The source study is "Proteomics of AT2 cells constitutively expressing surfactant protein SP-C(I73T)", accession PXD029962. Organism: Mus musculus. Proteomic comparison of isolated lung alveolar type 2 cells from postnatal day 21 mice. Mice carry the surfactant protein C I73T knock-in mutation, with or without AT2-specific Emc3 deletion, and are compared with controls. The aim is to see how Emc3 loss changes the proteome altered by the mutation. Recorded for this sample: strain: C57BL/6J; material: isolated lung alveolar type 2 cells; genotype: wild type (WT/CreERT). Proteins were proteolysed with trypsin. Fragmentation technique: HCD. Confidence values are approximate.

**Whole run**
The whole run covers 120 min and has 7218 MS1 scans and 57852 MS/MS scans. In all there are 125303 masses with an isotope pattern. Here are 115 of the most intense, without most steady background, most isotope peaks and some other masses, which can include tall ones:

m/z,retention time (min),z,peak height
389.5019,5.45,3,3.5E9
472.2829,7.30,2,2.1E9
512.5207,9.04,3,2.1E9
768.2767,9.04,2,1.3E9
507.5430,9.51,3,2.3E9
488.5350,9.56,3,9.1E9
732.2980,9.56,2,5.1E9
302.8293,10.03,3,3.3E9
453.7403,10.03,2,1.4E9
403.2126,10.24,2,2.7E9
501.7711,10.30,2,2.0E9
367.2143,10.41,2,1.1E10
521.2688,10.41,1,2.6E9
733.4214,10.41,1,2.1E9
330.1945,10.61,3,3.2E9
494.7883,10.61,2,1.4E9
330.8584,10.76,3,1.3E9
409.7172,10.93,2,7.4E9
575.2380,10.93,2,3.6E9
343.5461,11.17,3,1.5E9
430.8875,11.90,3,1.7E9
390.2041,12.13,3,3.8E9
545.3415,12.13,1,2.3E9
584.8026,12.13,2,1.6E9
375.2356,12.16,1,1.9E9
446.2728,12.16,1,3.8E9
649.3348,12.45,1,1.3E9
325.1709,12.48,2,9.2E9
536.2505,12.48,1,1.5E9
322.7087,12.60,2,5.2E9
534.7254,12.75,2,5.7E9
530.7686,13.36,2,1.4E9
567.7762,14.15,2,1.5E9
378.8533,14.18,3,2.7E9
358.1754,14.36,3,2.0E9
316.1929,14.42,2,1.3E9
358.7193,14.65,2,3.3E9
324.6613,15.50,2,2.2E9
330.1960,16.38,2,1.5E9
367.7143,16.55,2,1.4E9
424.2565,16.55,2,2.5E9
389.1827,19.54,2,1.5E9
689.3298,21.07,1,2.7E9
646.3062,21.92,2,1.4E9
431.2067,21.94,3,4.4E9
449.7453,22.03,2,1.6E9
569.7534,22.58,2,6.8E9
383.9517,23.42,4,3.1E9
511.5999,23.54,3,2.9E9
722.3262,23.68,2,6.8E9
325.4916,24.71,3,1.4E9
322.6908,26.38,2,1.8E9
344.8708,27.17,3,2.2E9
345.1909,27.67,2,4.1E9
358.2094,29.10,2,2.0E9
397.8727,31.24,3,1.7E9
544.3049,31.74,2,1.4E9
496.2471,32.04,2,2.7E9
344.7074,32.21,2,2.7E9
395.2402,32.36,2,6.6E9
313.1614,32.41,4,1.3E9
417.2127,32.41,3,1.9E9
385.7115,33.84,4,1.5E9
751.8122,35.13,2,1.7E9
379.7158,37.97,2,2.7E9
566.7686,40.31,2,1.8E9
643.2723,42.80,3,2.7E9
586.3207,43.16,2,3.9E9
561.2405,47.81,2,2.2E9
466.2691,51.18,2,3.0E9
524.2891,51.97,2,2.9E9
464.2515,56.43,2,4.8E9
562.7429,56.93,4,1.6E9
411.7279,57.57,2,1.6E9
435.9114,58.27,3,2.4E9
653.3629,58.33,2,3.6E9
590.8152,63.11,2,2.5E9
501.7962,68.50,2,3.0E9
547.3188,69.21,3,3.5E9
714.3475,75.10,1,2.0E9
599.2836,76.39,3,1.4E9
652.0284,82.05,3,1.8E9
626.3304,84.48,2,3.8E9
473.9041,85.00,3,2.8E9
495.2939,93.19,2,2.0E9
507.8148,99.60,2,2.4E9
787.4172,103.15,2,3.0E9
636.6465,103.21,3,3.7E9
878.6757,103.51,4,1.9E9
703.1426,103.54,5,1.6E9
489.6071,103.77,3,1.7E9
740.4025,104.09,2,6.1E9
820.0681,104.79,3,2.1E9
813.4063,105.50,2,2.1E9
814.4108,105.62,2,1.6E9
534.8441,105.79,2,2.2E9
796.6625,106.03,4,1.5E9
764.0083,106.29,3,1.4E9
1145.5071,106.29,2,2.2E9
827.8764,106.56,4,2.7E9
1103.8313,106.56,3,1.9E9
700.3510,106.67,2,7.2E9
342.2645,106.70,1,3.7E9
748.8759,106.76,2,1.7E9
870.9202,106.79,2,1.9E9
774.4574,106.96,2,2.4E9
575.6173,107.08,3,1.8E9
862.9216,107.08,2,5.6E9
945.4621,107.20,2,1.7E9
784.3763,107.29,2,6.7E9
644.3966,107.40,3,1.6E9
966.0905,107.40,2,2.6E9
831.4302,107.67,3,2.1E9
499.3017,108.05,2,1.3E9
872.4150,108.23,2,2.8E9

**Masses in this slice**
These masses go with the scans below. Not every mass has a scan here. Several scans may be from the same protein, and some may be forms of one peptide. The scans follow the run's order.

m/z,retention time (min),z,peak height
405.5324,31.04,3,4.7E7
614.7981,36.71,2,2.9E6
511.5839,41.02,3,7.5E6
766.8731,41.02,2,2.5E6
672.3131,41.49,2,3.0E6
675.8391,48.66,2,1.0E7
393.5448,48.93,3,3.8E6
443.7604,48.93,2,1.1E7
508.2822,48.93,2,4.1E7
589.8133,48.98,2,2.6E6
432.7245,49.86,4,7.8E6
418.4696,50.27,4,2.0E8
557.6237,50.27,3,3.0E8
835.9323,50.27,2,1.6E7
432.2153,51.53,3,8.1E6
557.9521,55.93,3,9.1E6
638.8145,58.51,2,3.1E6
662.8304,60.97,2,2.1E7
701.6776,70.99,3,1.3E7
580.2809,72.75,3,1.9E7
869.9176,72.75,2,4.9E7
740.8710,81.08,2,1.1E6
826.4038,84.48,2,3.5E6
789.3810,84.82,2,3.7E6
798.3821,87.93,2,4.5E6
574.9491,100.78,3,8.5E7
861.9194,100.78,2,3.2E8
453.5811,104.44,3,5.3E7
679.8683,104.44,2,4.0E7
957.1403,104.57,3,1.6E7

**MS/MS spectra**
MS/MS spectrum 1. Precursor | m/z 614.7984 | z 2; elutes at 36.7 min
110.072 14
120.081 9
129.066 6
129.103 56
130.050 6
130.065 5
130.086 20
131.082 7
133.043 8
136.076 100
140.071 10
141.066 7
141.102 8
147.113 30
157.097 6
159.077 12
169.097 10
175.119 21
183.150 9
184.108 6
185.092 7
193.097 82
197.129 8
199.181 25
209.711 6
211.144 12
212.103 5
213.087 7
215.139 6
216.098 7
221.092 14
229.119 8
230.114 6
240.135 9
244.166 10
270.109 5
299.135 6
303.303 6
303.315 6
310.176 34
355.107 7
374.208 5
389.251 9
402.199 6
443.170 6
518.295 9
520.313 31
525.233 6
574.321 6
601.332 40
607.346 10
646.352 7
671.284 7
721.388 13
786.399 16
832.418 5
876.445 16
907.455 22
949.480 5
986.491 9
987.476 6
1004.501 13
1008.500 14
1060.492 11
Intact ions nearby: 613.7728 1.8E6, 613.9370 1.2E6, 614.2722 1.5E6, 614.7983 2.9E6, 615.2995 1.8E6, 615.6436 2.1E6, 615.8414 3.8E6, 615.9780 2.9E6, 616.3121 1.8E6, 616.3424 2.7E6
Proposed peptides:
* GYTGENSPLYK, 0.99
Source protein: Chitinase-like protein 4 (Chil4, Q91Z98) (or a close relative)
Peak labels:
  129.103 y1-18
  130.086 y1-17
  131.082 internal TG-28
  136.076 immonium Y
  141.066 internal TG-18
  147.113 y1
  157.097 internal SP-28
  159.077 internal TG
  183.150 internal PL-28
  185.092 internal SP
  193.097 a2
  211.144 internal PL
  221.092 b2
  299.135 internal NSP
  310.176 y2
  374.208 internal PLY
  520.313 y4
  607.346 y5
  721.388 y6
  832.418 y7-18
  907.455 y8
  1008.500 y9

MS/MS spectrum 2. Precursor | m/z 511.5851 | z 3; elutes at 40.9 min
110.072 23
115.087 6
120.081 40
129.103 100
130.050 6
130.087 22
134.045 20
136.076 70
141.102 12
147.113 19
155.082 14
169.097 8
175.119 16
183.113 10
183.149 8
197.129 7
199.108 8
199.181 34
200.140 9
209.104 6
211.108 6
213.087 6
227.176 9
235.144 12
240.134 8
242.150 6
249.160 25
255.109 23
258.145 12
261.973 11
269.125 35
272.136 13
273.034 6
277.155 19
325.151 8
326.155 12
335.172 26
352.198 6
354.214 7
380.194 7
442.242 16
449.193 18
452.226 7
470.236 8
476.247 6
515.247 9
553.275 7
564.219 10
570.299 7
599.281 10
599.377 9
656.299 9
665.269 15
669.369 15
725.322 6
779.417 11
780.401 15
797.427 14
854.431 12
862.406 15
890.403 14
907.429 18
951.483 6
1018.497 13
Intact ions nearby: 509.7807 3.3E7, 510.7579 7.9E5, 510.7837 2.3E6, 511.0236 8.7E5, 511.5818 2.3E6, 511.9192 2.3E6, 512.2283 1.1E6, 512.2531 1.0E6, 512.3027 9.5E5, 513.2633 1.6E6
Proposed peptides:
* DRPTEGSFKPGNID, 0.99
Source protein: Chitinase-like protein 4 (Chil4, Q91Z98)
Peak labels:
  120.081 immonium F
  134.045 y1
  255.109 b2-17
  272.136 b2
  442.242 a4
  452.226 b4-18
  470.236 b4
  515.247 y5
  599.281 b5
  656.299 b6
  725.322 b7-18
  862.406 a8
  890.403 b8
  1018.497 b9

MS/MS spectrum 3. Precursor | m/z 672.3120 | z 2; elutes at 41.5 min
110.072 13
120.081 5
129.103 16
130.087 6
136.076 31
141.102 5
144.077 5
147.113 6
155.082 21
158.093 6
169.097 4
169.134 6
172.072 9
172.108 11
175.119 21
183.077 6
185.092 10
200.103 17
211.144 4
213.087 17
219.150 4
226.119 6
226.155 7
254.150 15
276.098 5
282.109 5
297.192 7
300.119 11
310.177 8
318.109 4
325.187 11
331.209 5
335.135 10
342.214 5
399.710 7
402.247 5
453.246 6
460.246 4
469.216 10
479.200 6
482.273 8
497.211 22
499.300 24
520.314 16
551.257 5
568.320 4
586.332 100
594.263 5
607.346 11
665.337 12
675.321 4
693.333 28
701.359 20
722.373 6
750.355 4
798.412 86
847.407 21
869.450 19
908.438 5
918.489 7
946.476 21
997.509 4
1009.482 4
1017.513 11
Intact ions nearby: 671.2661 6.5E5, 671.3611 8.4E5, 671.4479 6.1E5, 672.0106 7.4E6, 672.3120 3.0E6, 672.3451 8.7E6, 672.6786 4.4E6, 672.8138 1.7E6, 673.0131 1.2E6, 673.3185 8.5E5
Relative to scan 1, the neutral mass is about 115.03 Da heavier. Recurring here: scan 1's y1, y2, y4 and y5.
Proposed peptides:
* NGYTGEN(deam)SPLYK, 0.90
Source protein: Chitinase-like protein 4 (Chil4, Q91Z98)
Peak labels:
  129.103 y1-18
  130.087 y1-17
  136.076 immonium Y
  144.077 a2
  147.113 y1
  172.072 b2
  310.177 y2
  318.109 b3-17
  335.135 b3
  520.314 y4
  607.346 y5
  722.373 y6
  908.438 y8
  1009.482 y9

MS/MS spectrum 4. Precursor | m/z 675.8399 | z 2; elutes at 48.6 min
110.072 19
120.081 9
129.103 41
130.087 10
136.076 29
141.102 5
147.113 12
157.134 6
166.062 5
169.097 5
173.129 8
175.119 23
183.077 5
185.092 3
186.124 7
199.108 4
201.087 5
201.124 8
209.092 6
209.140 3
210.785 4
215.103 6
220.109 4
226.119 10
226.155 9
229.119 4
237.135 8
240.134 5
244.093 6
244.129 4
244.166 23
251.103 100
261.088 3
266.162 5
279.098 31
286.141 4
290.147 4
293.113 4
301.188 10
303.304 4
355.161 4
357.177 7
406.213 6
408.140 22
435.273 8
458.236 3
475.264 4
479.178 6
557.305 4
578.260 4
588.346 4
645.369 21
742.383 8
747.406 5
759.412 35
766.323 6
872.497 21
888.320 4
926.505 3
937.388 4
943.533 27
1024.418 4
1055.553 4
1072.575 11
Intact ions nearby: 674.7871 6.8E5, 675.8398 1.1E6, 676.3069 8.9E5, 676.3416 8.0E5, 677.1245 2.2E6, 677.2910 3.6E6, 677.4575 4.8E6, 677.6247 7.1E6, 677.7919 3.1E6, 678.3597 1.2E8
Proposed peptides:
* DYEALNGLK(cam)DR, 0.75
Source protein: Chitinase-like protein 4 (Chil4, Q91Z98), if the peptide is right
Peak labels:
  136.076 immonium Y
  175.119 y1
  183.077 internal EA-18
  201.087 internal EA
  251.103 a2
  261.088 b2-18
  279.098 b2
  290.147 y2
  293.113 internal YE
  408.140 b3
  458.236 y3-17
  475.264 y3
  479.178 b4
  588.346 y4
  645.369 y5
  742.383 y6-17
  759.412 y6
  872.497 y7
  926.505 y8-17
  943.533 y8
  1055.553 y9-17
  1072.575 y9

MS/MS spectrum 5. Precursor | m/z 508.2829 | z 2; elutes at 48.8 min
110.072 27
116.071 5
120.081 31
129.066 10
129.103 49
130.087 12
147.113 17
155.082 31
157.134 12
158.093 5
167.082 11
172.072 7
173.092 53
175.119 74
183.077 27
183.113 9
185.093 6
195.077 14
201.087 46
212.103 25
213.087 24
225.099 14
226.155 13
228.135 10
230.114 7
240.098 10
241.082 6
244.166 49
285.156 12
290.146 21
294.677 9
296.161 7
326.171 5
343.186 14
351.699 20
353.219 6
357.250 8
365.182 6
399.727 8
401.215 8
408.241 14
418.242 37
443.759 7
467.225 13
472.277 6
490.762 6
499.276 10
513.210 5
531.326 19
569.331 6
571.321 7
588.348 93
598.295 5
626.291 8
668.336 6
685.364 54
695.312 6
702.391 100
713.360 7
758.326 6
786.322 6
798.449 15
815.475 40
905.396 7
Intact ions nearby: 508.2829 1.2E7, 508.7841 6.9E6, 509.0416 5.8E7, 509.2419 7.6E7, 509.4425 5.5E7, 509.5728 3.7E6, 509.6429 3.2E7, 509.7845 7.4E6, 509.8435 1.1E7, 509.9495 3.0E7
Proposed peptides:
* EALNGLKDR, 0.99
Source protein: Chitinase-like protein 4 (Chil4, Q91Z98)
Peak labels:
  158.093 y1-17
  172.072 internal NG
  173.092 a2
  175.119 y1
  183.077 b2-18
  201.087 b2
  228.135 internal LN
  285.156 internal LNG
  290.146 y2
  294.677 y5^2
  296.161 b3-18
  343.186 y6-17^2
  351.699 y6^2
  399.727 y7-17^2
  401.215 y3-17
  408.241 y7^2
  418.242 y3
  443.759 y8^2
  467.225 b5-18
  499.276 parent-18^2
  531.326 y4
  571.321 y5-17
  588.348 y5
  685.364 y6-17
  702.391 y6
  798.449 y7-17
  815.475 y7

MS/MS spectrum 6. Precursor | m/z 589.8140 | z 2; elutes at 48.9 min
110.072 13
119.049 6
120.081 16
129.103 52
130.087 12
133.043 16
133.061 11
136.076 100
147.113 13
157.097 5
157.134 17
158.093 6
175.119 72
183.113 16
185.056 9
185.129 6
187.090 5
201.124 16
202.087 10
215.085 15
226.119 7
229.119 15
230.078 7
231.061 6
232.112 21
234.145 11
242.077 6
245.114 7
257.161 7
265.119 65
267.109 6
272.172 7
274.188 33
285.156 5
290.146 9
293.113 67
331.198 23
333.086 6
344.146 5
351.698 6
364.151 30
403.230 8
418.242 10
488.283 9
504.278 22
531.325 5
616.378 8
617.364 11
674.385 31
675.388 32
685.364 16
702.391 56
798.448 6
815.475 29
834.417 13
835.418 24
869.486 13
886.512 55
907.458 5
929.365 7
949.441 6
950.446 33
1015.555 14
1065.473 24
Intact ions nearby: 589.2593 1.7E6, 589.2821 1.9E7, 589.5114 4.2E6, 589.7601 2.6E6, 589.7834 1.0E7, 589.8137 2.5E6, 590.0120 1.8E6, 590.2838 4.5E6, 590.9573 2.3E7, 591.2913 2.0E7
Compared with scan 5, this peptide measures about 163.06 Da heavier. Recurring here: scan 5's y1, y2, y3, y4, y6, y6^2 and y7. Moved by the same mass: that scan's b2 to 364.151 (b3 here).
Proposed peptides:
* YEALNGLKDR, 0.99
Source protein: Chitinase-like protein 4 (Chil4, Q91Z98)
Peak labels:
  136.076 immonium Y
  157.134 internal AL-28
  158.093 y1-17
  175.119 y1
  185.129 internal AL
  265.119 a2
  285.156 internal LNG
  290.146 y2
  293.113 b2
  351.698 y6^2
  364.151 b3
  418.242 y3
  531.325 y4
  685.364 y6-17
  702.391 y6
  798.448 y7-17
  815.475 y7
  869.486 y8-17
  886.512 y8
  1015.555 y9

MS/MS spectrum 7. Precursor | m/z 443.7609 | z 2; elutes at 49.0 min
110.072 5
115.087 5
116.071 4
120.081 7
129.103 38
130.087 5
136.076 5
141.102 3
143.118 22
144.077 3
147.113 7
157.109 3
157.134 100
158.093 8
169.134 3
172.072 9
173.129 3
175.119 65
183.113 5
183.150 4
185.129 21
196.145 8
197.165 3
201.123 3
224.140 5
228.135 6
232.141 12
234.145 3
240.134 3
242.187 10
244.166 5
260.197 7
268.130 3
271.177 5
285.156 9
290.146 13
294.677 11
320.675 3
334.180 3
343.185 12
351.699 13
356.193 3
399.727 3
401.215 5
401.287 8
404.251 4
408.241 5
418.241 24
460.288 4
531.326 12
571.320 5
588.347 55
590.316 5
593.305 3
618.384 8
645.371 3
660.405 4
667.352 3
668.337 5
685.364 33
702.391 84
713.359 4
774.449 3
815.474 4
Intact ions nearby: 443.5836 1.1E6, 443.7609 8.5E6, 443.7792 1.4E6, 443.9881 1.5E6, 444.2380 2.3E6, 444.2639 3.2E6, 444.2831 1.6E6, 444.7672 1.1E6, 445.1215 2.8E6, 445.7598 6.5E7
Relative to scan 5, the neutral mass is about 129.04 Da lighter. The two peak together, so the shorter may have broken off the longer in the ion source. Recurring here: scan 5's y3, y4, y5, y5^2, y6, y6^2, y7 and y7^2.
Proposed peptides:
* ALNGLKDR, 0.99
Source protein: Chitinase-like protein 4 (Chil4, Q91Z98)
Peak labels:
  144.077 internal NG-28
  157.109 y1-18
  157.134 a2
  158.093 y1-17
  172.072 internal NG
  175.119 y1
  185.129 b2
  228.135 internal LN
  242.187 internal LK
  271.177 a3
  285.156 internal LNG
  290.146 y2
  294.677 y5^2
  343.185 y6-17^2
  351.699 y6^2
  356.193 b4
  399.727 y7-17^2
  401.215 y3-17
  408.241 y7^2
  418.241 y3
  531.326 y4
  571.320 y5-17
  588.347 y5
  685.364 y6-17
  702.391 y6
  815.474 y7

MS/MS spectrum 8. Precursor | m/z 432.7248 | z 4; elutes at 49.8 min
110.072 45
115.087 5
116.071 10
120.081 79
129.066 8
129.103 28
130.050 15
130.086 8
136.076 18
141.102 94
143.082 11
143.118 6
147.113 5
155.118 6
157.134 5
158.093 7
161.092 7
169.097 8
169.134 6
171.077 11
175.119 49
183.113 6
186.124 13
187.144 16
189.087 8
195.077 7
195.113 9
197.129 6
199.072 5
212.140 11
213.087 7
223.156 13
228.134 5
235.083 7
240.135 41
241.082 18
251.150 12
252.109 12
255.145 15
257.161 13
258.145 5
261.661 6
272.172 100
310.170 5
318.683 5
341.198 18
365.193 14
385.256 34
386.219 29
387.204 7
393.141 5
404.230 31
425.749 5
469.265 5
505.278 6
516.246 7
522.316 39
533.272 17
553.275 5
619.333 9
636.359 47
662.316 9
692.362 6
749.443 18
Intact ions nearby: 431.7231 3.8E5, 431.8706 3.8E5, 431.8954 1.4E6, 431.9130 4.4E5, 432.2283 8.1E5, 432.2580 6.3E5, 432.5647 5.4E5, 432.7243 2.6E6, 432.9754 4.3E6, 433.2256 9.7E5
Proposed peptides:
* (cam)-KAFEEESTLNHIPR, 0.70
* K(cam)AFEEESTLNHIPR, 0.15
Source protein: Chitinase-like protein 4 (Chil4, Q91Z98)
Peak labels (top candidate):
  110.072 immonium H
  120.081 b2-18^2
  158.093 y1-17
  161.092 internal ST-28
  171.077 internal ST-18
  175.119 y1
  186.124 b1
  189.087 internal ST
  223.156 internal HI-28
  228.134 internal LN
  240.135 b2-17
  251.150 internal HI
  252.109 internal NH
  255.145 y2-17
  257.161 b2
  261.661 y4^2
  272.172 y2
  310.170 y5-17^2
  318.683 y5^2
  365.193 internal LNH
  385.256 y3
  386.219 b3-18
  387.204 b3-17
  404.230 b3
  425.749 y7^2
  469.265 y8^2
  505.278 a4
  516.246 b4-17
  522.316 y4
  533.272 b4
  619.333 y5-17
  636.359 y5
  662.316 b5
  749.443 y6

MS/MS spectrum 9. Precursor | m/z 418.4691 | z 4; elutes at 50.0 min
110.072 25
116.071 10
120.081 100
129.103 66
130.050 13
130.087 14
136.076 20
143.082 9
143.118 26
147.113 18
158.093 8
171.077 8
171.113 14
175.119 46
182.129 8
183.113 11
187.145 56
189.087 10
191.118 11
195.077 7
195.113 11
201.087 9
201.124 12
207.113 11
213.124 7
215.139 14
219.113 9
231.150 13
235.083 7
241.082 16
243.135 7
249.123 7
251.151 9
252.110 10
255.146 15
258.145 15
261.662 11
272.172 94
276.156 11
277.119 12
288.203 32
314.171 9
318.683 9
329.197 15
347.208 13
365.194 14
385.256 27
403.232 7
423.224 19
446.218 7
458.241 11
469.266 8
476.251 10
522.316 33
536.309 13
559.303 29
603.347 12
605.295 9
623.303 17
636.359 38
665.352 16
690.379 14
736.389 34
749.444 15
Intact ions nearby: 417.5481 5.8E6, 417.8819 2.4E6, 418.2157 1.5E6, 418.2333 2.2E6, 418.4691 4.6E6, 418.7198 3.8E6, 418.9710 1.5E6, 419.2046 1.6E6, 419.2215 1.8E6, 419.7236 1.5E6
Proposed peptides:
* KAFEEESTLNHIPR, 0.99
Source protein: Chitinase-like protein 4 (Chil4, Q91Z98)
Peak labels:
  110.072 immonium H
  120.081 immonium F
  158.093 y1-17
  171.077 internal ST-18
  175.119 y1
  182.129 b2-18
  183.113 b2-17
  187.145 internal TL-28
  189.087 internal ST
  191.118 internal AF-28
  215.139 internal TL
  219.113 internal AF
  249.123 internal FE-28
  251.151 internal HI
  252.110 internal NH
  255.146 y2-17
  261.662 y4^2
  272.172 y2
  277.119 internal FE
  318.683 y5^2
  329.197 b3-18
  347.208 b3
  365.194 internal LNH
  385.256 y3
  458.241 b4-18
  469.266 y8^2
  476.251 b4
  522.316 y4
  605.295 b5
  636.359 y5
  749.444 y6

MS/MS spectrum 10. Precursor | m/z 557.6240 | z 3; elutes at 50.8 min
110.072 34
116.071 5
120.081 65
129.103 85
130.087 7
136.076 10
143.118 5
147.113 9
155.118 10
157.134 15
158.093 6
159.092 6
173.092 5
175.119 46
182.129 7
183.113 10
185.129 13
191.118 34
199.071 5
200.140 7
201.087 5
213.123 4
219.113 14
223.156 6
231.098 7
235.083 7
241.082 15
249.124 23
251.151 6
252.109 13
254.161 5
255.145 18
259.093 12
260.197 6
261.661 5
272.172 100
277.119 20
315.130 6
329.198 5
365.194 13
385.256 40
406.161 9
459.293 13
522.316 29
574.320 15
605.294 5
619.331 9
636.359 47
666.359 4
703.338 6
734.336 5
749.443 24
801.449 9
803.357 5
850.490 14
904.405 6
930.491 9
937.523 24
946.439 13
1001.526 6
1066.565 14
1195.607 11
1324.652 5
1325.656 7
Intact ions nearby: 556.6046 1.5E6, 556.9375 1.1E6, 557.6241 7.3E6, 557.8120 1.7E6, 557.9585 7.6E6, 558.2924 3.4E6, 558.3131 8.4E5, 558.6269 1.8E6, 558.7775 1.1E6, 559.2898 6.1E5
Same neutral mass as scan 9, at another charge. Recurring here: that scan's b5, y1, y2, y3, y4, y4^2, y5 and y6.
Proposed peptides:
* KAFEEESTLNHIPR, 0.99
Source protein: Chitinase-like protein 4 (Chil4, Q91Z98)
Peak labels:
  110.072 immonium H
  120.081 immonium F
  158.093 y1-17
  175.119 y1
  182.129 b2-18
  183.113 b2-17
  191.118 internal AF-28
  200.140 b2
  219.113 internal AF
  223.156 internal HI-28
  231.098 internal EE-28
  241.082 internal EE-18
  249.124 internal FE-28
  251.151 internal HI
  252.109 internal NH
  254.161 y2-18
  255.145 y2-17
  259.093 internal EE
  261.661 y4^2
  272.172 y2
  277.119 internal FE
  329.198 b3-18
  365.194 internal LNH
  385.256 y3
  406.161 internal FEE
  522.316 y4
  605.294 b5
  619.331 y5-17
  636.359 y5
  734.336 b6
  749.443 y6
  803.357 b7-18
  850.490 y7
  904.405 b8-18
  937.523 y8
  1066.565 y9
  1195.607 y10
  1324.652 y11
  1325.656 y11 M+1
Another precursor seems to contribute: LAENIDAQLK, 2+, precursor 557.81. Ions: y1 147.113, b2 185.129, y2 260.197, y4 459.293, y5 574.320, y7 801.449, y8 930.491, y9 1001.526

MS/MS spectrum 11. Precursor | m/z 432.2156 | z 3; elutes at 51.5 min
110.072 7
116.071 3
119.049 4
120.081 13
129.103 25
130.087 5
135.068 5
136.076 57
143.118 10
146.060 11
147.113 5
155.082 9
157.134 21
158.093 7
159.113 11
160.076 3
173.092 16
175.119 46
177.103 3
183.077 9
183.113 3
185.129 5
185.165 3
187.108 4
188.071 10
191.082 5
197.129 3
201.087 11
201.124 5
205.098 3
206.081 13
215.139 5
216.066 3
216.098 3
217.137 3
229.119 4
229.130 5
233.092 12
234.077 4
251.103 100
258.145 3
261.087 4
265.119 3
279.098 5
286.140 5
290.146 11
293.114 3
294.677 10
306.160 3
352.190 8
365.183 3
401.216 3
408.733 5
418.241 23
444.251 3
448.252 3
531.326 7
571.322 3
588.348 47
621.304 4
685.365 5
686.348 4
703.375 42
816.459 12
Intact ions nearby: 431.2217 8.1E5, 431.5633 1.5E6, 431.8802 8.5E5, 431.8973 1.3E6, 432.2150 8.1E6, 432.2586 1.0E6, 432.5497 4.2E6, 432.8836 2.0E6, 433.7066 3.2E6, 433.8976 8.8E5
Against scan 6, the neutral mass is about 116.01 Da heavier. Shared peaks include scan 6's y1, y2, y3 and y4.
Proposed peptides:
* DYEALN(deam)GLKDR, 0.99
Source protein: Chitinase-like protein 4 (Chil4, Q91Z98)
Peak labels:
  136.076 immonium Y
  157.134 internal AL-28
  158.093 y1-17
  173.092 internal EA-28
  175.119 y1
  183.077 internal EA-18
  185.129 internal AL
  201.087 internal EA
  201.124 internal LN(deam)-28
  229.119 internal LN(deam)
  251.103 a2
  261.087 b2-18
  265.119 internal YE-28
  279.098 b2
  286.140 internal LN(deam)G
  290.146 y2
  293.114 internal YE
  294.677 y5^2
  352.190 y6^2
  401.216 y3-17
  408.733 y7^2
  418.241 y3
  444.251 y8^2
  531.326 y4
  571.322 y5-17
  588.348 y5
  685.365 y6-18
  686.348 y6-17
  703.375 y6
  816.459 y7

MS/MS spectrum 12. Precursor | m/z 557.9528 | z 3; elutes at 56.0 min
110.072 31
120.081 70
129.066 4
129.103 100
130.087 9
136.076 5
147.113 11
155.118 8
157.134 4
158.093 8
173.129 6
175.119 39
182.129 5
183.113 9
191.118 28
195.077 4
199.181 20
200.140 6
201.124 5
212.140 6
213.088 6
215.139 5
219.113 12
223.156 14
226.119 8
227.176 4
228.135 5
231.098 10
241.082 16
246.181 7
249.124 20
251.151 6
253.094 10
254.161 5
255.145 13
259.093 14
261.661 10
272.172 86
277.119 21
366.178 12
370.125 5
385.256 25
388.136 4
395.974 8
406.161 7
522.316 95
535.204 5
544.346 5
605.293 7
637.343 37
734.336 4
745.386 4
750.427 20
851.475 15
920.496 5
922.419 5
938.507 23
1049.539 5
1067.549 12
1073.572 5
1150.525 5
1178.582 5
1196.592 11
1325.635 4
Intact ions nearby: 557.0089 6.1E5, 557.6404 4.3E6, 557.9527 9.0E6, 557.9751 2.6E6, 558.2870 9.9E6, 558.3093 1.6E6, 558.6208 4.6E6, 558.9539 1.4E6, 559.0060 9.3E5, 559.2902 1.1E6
Compared with scan 10, this peptide measures about 0.99 Da heavier. Shared peaks include scan 10's b2, b5, b6, y1, y2, y3, y4 and y4^2. Moved by the same mass: scan 10's y5 to 637.343, y6 to 750.427, y7 to 851.475, y8 to 938.507, y9 to 1067.549.
Proposed peptides:
* KAFEEESTLN(deam)HIPR, 0.99
Source protein: Chitinase-like protein 4 (Chil4, Q91Z98)
Peak labels:
  110.072 immonium H
  120.081 immonium F
  158.093 y1-17
  175.119 y1
  182.129 b2-18
  183.113 b2-17
  191.118 internal AF-28
  200.140 b2
  215.139 internal TL
  219.113 internal AF
  223.156 internal HI-28
  231.098 internal EE-28
  241.082 internal EE-18
  249.124 internal FE-28
  251.151 internal HI
  253.094 internal N(deam)H
  254.161 y2-18
  255.145 y2-17
  259.093 internal EE
  261.661 y4^2
  272.172 y2
  277.119 internal FE
  366.178 internal LN(deam)H
  370.125 internal EEE-18
  385.256 y3
  388.136 internal EEE
  406.161 internal FEE
  522.316 y4
  535.204 internal FEEE
  605.293 b5
  637.343 y5
  734.336 b6
  750.427 y6
  851.475 y7
  920.496 y8-18
  922.419 b8
  938.507 y8
  1049.539 y9-18
  1067.549 y9
  1150.525 b10
  1178.582 y10-18
  1196.592 y10
  1325.635 y11

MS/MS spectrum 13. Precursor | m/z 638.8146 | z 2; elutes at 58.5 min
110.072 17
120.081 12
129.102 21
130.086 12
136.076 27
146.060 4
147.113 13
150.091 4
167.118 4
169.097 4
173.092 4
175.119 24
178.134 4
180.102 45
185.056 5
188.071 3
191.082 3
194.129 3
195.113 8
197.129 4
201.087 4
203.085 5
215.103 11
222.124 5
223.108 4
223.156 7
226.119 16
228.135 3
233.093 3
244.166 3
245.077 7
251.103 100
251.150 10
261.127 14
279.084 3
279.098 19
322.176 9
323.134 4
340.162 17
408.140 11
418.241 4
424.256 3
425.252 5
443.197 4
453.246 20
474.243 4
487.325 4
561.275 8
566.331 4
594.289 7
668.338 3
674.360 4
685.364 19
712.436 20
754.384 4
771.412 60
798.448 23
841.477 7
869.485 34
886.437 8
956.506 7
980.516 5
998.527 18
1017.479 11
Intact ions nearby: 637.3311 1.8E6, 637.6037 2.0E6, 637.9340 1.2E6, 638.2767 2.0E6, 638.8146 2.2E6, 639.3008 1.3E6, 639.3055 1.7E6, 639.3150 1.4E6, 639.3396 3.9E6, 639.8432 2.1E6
Against scan 11, this peptide measures about 18.01 Da lighter. The peaks in common include scan 11's b2, y1 and y3. Moved by the same mass: that scan's y6 to 685.364, y7 to 798.448.
Proposed peptides:
* DYEALN(-nh3)GLKDR, 0.70
Source protein: Chitinase-like protein 4 (Chil4, Q91Z98), if the peptide is right
Peak labels:
  136.076 immonium Y
  175.119 y1
  251.103 a2
  279.098 b2
  408.140 b3
  418.241 y3
  668.338 y6-17
  685.364 y6
  798.448 y7
  869.485 y8
  980.516 y9-18
  998.527 y9

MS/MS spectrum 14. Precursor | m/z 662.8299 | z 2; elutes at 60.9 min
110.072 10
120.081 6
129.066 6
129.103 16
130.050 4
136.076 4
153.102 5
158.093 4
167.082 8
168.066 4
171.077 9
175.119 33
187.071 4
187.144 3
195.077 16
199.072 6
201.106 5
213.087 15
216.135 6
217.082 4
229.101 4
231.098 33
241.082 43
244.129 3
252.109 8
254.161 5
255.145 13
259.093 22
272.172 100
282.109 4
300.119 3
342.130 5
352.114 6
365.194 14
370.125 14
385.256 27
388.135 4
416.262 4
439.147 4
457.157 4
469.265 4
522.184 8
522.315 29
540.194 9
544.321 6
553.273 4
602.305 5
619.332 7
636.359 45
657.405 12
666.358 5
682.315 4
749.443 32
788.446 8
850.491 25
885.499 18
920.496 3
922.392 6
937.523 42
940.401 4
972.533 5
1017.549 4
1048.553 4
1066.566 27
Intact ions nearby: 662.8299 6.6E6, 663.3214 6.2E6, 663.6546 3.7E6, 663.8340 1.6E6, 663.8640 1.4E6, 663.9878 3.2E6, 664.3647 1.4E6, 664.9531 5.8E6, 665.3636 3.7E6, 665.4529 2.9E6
Relative to scan 9, this peptide measures about 346.20 Da lighter. Recurring here: scan 9's y1, y2, y3, y4, y5, y6 and y8^2. Moved by the same mass: scan 9's b5 to 259.093 (b2 here).
Proposed peptides:
* EEESTLNHIPR, 0.99
Source protein: Chitinase-like protein 4 (Chil4, Q91Z98)
Peak labels:
  110.072 immonium H
  158.093 y1-17
  175.119 y1
  199.072 internal ES-18
  217.082 internal ES
  231.098 a2
  241.082 b2-18
  252.109 internal NH
  254.161 y2-18
  255.145 y2-17
  259.093 b2
  272.172 y2
  365.194 internal LNH
  370.125 b3-18
  385.256 y3
  388.135 b3
  457.157 b4-18
  469.265 y8^2
  522.315 y4
  619.332 y5-17
  636.359 y5
  749.443 y6
  850.491 y7
  920.496 y8-17
  922.392 b8-18
  937.523 y8
  940.401 b8
  1048.553 y9-18
  1066.566 y9

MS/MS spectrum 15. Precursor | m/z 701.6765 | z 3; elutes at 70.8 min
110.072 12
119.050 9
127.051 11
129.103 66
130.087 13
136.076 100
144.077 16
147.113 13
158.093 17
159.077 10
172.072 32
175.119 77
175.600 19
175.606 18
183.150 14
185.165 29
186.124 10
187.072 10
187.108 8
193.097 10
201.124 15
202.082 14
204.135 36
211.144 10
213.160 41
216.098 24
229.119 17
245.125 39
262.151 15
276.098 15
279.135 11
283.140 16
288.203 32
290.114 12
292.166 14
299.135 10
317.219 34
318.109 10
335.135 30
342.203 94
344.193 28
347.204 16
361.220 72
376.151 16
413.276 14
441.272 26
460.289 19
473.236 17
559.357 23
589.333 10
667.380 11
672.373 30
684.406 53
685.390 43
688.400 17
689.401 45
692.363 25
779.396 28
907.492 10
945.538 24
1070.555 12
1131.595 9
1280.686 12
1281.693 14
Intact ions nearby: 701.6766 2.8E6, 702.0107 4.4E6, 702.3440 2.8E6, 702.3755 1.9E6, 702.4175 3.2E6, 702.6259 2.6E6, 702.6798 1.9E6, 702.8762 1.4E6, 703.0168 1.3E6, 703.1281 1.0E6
Relative to scan 3, the neutral mass is about 759.40 Da heavier. Recurring here: that scan's b2, b3 and y1.
Proposed peptides:
* NGYTGENSPLYKSPYDIGK, 0.99
Source protein: Chitinase-like protein 4 (Chil4, Q91Z98)
Peak labels:
  129.103 y1-18
  130.087 y1-17
  136.076 immonium Y
  144.077 a2
  147.113 y1
  172.072 b2
  186.124 y2-18
  187.108 y2-17
  204.135 y2
  299.135 internal NSP
  317.219 y3
  318.109 b3-17
  335.135 b3
  376.151 internal PYD
  589.333 internal PLYKS
  692.363 y6
  779.396 y7
  907.492 y8
  1070.555 y9
  1280.686 y11
  1281.693 y11 M+1

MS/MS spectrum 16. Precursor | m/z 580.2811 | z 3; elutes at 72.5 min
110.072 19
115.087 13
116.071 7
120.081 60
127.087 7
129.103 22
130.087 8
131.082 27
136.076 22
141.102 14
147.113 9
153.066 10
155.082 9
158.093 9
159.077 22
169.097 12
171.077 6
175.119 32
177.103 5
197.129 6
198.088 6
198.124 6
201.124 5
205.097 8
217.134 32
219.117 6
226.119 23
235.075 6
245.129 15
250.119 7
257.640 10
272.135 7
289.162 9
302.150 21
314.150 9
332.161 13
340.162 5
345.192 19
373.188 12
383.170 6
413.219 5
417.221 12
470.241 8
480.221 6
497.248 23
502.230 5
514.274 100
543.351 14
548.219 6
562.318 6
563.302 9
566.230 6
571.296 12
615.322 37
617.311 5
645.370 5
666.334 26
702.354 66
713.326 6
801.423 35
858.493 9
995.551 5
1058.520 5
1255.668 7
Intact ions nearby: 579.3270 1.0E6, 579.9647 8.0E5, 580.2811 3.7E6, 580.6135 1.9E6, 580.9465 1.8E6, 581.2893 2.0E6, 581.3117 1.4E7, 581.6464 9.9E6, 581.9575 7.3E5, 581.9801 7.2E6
Proposed peptides:
* FGPAPFSSM(ox)VSTPQNR, 0.99
Source protein: Chitinase-like protein 4 (Chil4, Q91Z98)
Peak labels:
  120.081 immonium F
  127.087 internal GP-28
  141.102 internal PA-28
  155.082 internal GP
  158.093 y1-17
  169.097 internal PA
  175.119 y1
  177.103 a2
  198.124 internal PQ-28
  205.097 b2
  217.134 internal PF-28
  226.119 internal PQ
  235.075 internal SM(ox)
  245.129 internal PF
  257.640 y4^2
  272.135 y2-17
  289.162 y2
  302.150 b3
  314.150 internal PFS-18
  332.161 internal PFS
  340.162 internal PQN
  345.192 a4
  373.188 b4
  413.219 internal PAPF
  417.221 y3
  470.241 b5
  497.248 y4-17
  514.274 y4
  566.230 internal PFSSM(ox)
  615.322 y5
  617.311 b6
  702.354 y6
  801.423 y7
  1058.520 y10-64

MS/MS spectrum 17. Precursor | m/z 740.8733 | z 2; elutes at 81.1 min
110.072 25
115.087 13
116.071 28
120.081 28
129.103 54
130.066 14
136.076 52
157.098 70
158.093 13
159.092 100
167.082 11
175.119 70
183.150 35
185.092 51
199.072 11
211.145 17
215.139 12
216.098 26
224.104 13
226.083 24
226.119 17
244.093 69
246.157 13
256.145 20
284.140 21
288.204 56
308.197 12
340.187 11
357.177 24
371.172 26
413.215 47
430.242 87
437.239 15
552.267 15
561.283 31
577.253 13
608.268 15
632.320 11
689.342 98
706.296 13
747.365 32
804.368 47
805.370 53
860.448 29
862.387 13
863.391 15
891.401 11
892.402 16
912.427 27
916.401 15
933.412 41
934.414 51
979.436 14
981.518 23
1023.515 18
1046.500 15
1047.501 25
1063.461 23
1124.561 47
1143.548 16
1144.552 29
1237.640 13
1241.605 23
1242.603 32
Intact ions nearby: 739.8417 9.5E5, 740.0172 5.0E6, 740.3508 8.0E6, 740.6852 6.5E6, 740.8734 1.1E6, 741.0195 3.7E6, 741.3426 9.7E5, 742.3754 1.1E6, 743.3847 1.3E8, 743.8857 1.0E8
Proposed peptides:
* NEITYLSEQDLR, 0.99
Source protein: Chitinase-like protein 4 (Chil4, Q91Z98)
Peak labels:
  136.076 immonium Y
  158.093 y1-17
  175.119 y1
  216.098 a2
  226.083 b2-18
  244.093 b2
  288.204 y2
  357.177 b3
  747.365 y6
  860.448 y7
  1023.515 y8
  1124.561 y9
  1237.640 y10

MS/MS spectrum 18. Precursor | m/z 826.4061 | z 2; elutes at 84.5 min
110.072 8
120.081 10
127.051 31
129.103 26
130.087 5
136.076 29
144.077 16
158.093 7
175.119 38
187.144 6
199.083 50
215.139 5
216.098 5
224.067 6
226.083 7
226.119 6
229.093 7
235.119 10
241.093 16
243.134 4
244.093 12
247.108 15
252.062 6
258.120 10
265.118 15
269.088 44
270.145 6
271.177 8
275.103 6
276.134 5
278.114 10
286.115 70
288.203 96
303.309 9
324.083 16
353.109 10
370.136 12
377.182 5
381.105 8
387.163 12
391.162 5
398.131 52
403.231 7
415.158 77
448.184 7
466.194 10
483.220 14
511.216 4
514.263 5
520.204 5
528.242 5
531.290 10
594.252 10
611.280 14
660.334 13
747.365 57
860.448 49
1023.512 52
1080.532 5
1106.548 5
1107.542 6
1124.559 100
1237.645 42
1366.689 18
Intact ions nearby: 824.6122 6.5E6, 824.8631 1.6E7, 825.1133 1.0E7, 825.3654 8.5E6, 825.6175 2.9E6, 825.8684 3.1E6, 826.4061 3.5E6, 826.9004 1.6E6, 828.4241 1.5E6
Compared with scan 17, the neutral mass is about 171.07 Da heavier. Shared peaks include that scan's y1, y2, y6, y7, y8, y9 and y10. Shifted by that mass: that scan's b2 to 415.158 (b3 here), b3 to 528.242 (b4 here).
Proposed peptides:
* (cam)-NNEITYLSEQDLR, 0.65
Source protein: Chitinase-like protein 4 (Chil4, Q91Z98), if the peptide is right
Peak labels:
  136.076 immonium Y
  144.077 a1
  158.093 y1-17
  175.119 y1
  187.144 internal IT-28
  215.139 internal IT
  216.098 internal NE-28
  226.083 internal NE-18
  243.134 internal EI
  244.093 internal NE
  247.108 internal TY-18
  258.120 a2
  265.118 internal TY
  269.088 b2-17
  271.177 y2-17
  286.115 b2
  288.203 y2
  387.163 a3
  398.131 b3-17
  403.231 y3
  415.158 b3
  511.216 b4-17
  514.263 y4-17
  528.242 b4
  531.290 y4
  611.280 b5-18
  660.334 y5
  747.365 y6
  860.448 y7
  1023.512 y8
  1106.548 y9-18
  1107.542 y9-17
  1124.559 y9
  1237.645 y10
  1366.689 y11

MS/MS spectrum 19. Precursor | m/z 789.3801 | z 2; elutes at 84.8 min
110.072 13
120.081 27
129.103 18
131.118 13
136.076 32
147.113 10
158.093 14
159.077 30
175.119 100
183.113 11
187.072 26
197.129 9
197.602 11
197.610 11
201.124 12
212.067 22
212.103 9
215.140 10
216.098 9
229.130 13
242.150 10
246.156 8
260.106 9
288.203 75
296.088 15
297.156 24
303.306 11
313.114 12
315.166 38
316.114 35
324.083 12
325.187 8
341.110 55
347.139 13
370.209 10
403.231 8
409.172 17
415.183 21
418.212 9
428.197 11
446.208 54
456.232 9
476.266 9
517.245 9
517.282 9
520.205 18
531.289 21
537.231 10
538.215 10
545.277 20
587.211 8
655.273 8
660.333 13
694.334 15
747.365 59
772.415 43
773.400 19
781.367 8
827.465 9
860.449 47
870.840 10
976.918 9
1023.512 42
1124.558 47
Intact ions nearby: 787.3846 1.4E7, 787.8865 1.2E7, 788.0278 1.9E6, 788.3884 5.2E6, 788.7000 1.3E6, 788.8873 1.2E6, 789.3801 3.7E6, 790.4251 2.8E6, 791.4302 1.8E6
Proposed peptides:
* N(-nh3)NEITYLSEQDLR, 0.35
* NN(-nh3)EITYLSEQDLR, 0.35
Source protein: Chitinase-like protein 4 (Chil4, Q91Z98), if the peptide is right
Peak labels (top candidate):
  136.076 immonium Y
  158.093 y1-17
  175.119 y1
  183.113 internal LS-18
  197.129 internal IT-18
  201.124 internal LS
  212.067 b2
  215.140 internal IT
  288.203 y2
  313.114 a3
  324.083 b3-17
  341.110 b3
  403.231 y3
  531.289 y4
  537.231 b5-18
  538.215 b5-17
  660.333 y5
  747.365 y6
  860.449 y7
  1023.512 y8
  1124.558 y9

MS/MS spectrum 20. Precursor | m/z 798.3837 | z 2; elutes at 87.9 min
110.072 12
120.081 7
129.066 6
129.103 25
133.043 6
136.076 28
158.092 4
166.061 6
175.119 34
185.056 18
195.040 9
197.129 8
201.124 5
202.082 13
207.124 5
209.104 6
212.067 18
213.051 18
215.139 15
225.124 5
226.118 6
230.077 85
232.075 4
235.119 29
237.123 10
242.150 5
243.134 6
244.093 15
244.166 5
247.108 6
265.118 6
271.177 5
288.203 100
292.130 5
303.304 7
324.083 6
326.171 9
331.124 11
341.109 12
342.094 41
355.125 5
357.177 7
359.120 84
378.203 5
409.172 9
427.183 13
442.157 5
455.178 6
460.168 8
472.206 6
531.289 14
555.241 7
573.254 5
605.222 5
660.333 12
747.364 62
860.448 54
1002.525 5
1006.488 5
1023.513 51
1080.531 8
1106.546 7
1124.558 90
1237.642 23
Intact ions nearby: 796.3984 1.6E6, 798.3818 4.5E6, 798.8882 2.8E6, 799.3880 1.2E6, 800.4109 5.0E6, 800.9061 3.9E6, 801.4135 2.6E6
Relative to scan 17, the neutral mass is about 115.02 Da heavier. The peaks in common include scan 17's y1, y2, y6, y7, y8, y9 and y10. Moved by the same mass: scan 17's b2 to 359.120 (b3 here), b3 to 472.206 (b4 here).
Proposed peptides:
* NN(deam)EITYLSEQDLR, 0.75
* N(deam)NEITYLSEQDLR, 0.25
Source protein: Chitinase-like protein 4 (Chil4, Q91Z98)
Peak labels (top candidate):
  136.076 immonium Y
  158.092 y1-17
  175.119 y1
  197.129 internal IT-18
  201.124 internal LS
  202.082 a2
  212.067 b2-18
  213.051 b2-17
  215.139 internal IT
  225.124 internal EI-18
  230.077 b2
  237.123 internal TY-28
  243.134 internal EI
  244.093 internal QD
  247.108 internal TY-18
  265.118 internal TY
  271.177 y2-17
  288.203 y2
  331.124 a3
  341.109 b3-18
  342.094 b3-17
  357.177 internal QDL
  359.120 b3
  378.203 internal ITY
  455.178 b4-17
  460.168 internal SEQD
  472.206 b4
  531.289 y4
  555.241 b5-18
  573.254 b5
  660.333 y5
  747.364 y6
  860.448 y7
  1006.488 y8-17
  1023.513 y8
  1106.546 y9-18
  1124.558 y9
  1237.642 y10

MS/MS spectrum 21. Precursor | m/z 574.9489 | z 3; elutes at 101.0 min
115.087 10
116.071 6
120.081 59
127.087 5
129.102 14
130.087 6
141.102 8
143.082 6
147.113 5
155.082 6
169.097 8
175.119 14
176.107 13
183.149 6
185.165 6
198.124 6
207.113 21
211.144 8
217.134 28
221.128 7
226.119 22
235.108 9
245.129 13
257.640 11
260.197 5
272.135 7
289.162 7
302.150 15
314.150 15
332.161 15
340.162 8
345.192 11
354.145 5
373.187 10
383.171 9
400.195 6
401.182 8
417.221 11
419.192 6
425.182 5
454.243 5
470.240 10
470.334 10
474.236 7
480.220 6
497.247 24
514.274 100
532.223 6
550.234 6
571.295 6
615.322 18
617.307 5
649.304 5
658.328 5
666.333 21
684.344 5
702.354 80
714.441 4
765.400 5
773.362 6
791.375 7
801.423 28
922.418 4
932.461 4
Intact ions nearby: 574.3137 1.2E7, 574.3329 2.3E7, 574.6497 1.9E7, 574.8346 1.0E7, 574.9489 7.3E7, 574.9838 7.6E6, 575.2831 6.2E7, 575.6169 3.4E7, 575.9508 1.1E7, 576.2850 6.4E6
Relative to scan 16, this peptide measures about 16.00 Da lighter. The peaks in common include that scan's y1, y2, y3, y4, y4^2, y5, y6 and y7.
Proposed peptides:
* FGPAPFSSMVSTPQNR, 0.98
Source protein: Chitinase-like protein 4 (Chil4, Q91Z98)
Peak labels:
  120.081 immonium F
  127.087 internal GP-28
  141.102 internal PA-28
  155.082 internal GP
  169.097 internal PA
  175.119 y1
  198.124 internal PQ-28
  207.113 internal FS-28
  217.134 internal PF-28
  226.119 internal PQ
  235.108 internal FS
  245.129 internal PF
  257.640 y4^2
  272.135 y2-17
  289.162 y2
  302.150 b3
  314.150 internal PFS-18
  332.161 internal PFS
  340.162 internal PQN
  345.192 a4
  373.187 b4
  400.195 y3-17
  417.221 y3
  419.192 internal PFSS
  470.240 b5
  497.247 y4-17
  514.274 y4
  550.234 internal PFSSM
  615.322 y5
  617.307 b6
  649.304 internal PFSSMV
  684.344 y6-18
  702.354 y6
  773.362 b8-18
  791.375 b8
  801.423 y7
  922.418 b9
  932.461 y8

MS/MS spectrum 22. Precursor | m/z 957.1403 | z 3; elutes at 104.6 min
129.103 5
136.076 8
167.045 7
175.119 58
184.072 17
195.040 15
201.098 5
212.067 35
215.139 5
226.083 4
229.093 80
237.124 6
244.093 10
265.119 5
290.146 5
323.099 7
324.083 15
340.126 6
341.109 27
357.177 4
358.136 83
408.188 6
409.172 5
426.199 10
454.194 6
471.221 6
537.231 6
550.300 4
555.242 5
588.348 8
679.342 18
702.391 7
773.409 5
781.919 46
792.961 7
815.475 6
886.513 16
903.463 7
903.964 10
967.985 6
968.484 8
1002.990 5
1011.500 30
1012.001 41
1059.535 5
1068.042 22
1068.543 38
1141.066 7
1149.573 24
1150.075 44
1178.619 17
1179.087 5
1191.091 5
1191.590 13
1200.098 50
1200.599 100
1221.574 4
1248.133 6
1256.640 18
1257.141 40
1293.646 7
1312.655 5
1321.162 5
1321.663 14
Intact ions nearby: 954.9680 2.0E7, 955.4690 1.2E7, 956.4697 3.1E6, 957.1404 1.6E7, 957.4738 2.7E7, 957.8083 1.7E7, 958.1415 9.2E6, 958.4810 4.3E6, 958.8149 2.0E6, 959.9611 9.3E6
Compared with scan 6, this peptide measures about 1690.79 Da heavier. Recurring here: scan 6's y1, y2, y6, y7 and y8.
Proposed peptides:
* NNEITYLSEQDLRDYEALNGLKDR, 0.99
Source protein: Chitinase-like protein 4 (Chil4, Q91Z98)
Peak labels:
  136.076 immonium Y
  175.119 y1
  201.098 a2
  212.067 b2-17
  215.139 internal IT
  226.083 internal NE-18
  229.093 b2
  237.124 internal TY-28
  244.093 internal NE
  265.119 internal TY
  290.146 y2
  340.126 b3-18
  341.109 b3-17
  357.177 internal NEI
  358.136 b3
  454.194 b4-17
  471.221 b4
  555.242 b5-17
  588.348 y5
  702.391 y6
  773.409 y13-17^2
  781.919 y13^2
  815.475 y7
  886.513 y8
  903.463 y15^2
  903.964 y15^2 M+1
  967.985 y16^2
  968.484 y16^2 M+1
  1002.990 y17-17^2
  1011.500 y17^2
  1012.001 y17^2 M+1
  1059.535 y18-17^2
  1068.042 y18^2
  1068.543 y18^2 M+1
  1141.066 y19-17^2
  1149.573 y19^2
  1150.075 y19^2 M+1
  1178.619 y10
  1191.091 y20-18^2
  1191.590 y20-17^2
  1200.098 y20^2
  1200.599 y20^2 M+1
  1248.133 y21-17^2
  1256.640 y21^2
  1257.141 y21^2 M+1
  1293.646 y11
  1312.655 y22-17^2
  1321.162 y22^2
  1321.663 y22^2 M+1

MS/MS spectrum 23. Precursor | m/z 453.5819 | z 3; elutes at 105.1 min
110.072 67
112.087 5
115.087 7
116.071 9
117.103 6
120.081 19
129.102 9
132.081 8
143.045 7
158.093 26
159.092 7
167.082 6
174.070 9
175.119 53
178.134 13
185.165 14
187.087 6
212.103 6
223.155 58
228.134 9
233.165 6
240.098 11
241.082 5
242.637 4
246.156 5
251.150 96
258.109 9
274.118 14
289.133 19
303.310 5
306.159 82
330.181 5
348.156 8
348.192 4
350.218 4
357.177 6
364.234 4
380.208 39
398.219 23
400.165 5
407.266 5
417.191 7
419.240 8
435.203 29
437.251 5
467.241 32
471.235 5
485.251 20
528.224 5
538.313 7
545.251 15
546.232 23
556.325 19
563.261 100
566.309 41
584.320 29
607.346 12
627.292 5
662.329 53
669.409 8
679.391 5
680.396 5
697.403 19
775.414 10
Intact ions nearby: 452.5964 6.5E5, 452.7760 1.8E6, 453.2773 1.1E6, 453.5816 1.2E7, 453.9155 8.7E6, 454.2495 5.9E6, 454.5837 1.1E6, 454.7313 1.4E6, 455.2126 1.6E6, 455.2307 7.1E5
Proposed peptides:
* HLFSVLVQEMR, 0.99
Source protein: Chitinase-like protein 4 (Chil4, Q91Z98)
Peak labels:
  110.072 immonium H
  112.087 immonium R-17
  120.081 immonium F
  158.093 y1-17
  175.119 y1
  223.155 a2
  228.134 internal VQ
  240.098 internal QE-18
  251.150 b2
  258.109 internal QE
  289.133 y2-17
  306.159 y2
  330.181 internal LFS-18
  348.192 internal LFS
  357.177 internal VQE
  380.208 b3-18
  398.219 b3
  417.191 y3-18
  435.203 y3
  467.241 b4-18
  485.251 b4
  545.251 y4-18
  546.232 y4-17
  556.325 a5
  563.261 y4
  566.309 b5-18
  584.320 b5
  662.329 y5
  669.409 a6
  679.391 b6-18
  697.403 b6
  775.414 y6

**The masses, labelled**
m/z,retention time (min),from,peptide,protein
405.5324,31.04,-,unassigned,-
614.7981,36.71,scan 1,GYTGENSPLYK,Chil4 (or a close relative)
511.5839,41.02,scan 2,DRPTEGSFKPGNID,Chil4
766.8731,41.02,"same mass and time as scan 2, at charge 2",DRPTEGSFKPGNID,Chil4
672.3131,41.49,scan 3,NGYTGEN(deam)SPLYK,Chil4
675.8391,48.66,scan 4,DYEALNGLK(cam)DR (uncertain),"Chil4, if the peptide is right"
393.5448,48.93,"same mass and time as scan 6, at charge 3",YEALNGLKDR,Chil4
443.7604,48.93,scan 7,ALNGLKDR,Chil4
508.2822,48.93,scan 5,EALNGLKDR,Chil4
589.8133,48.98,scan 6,YEALNGLKDR,Chil4
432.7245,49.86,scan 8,(cam)-KAFEEESTLNHIPR (site uncertain),Chil4
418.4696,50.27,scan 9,KAFEEESTLNHIPR,Chil4
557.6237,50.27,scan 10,KAFEEESTLNHIPR,Chil4
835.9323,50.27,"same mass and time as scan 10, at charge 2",KAFEEESTLNHIPR,Chil4
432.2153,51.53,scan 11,DYEALN(deam)GLKDR,Chil4
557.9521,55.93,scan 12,KAFEEESTLN(deam)HIPR,Chil4
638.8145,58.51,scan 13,DYEALN(-nh3)GLKDR (uncertain),"Chil4, if the peptide is right"
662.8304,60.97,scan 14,EEESTLNHIPR,Chil4
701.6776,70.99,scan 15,NGYTGENSPLYKSPYDIGK,Chil4
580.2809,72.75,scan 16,FGPAPFSSM(ox)VSTPQNR,Chil4
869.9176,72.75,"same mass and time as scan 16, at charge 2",FGPAPFSSM(ox)VSTPQNR,Chil4
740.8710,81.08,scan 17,NEITYLSEQDLR,Chil4
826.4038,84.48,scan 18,(cam)-NNEITYLSEQDLR (uncertain),"Chil4, if the peptide is right"
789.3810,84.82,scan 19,N(-nh3)NEITYLSEQDLR (only a guess),"Chil4, if the peptide is right"
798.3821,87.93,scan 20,NN(deam)EITYLSEQDLR (site uncertain),Chil4
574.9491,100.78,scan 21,FGPAPFSSMVSTPQNR,Chil4
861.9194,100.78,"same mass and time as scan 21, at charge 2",FGPAPFSSMVSTPQNR,Chil4
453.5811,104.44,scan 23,HLFSVLVQEMR,Chil4
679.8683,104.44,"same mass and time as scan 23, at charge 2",HLFSVLVQEMR,Chil4
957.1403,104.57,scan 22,NNEITYLSEQDLRDYEALNGLKDR,Chil4

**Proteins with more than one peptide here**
- Scans 1, 2, 3, 5, 6, 7, 8, 9, 10, 11, 12, 14, 15, 16, 17, 20, 21, 22 and 23: 15 peptides of Chitinase-like protein 4 (Chil4, Q91Z98). These scans cover residues 34-47, 63-86, 101-116, 153-177 and 219-237 of its 402 residues. 1 of the peptides could also come from a close relative. Scans 4, 13, 18 and 19 may belong here too.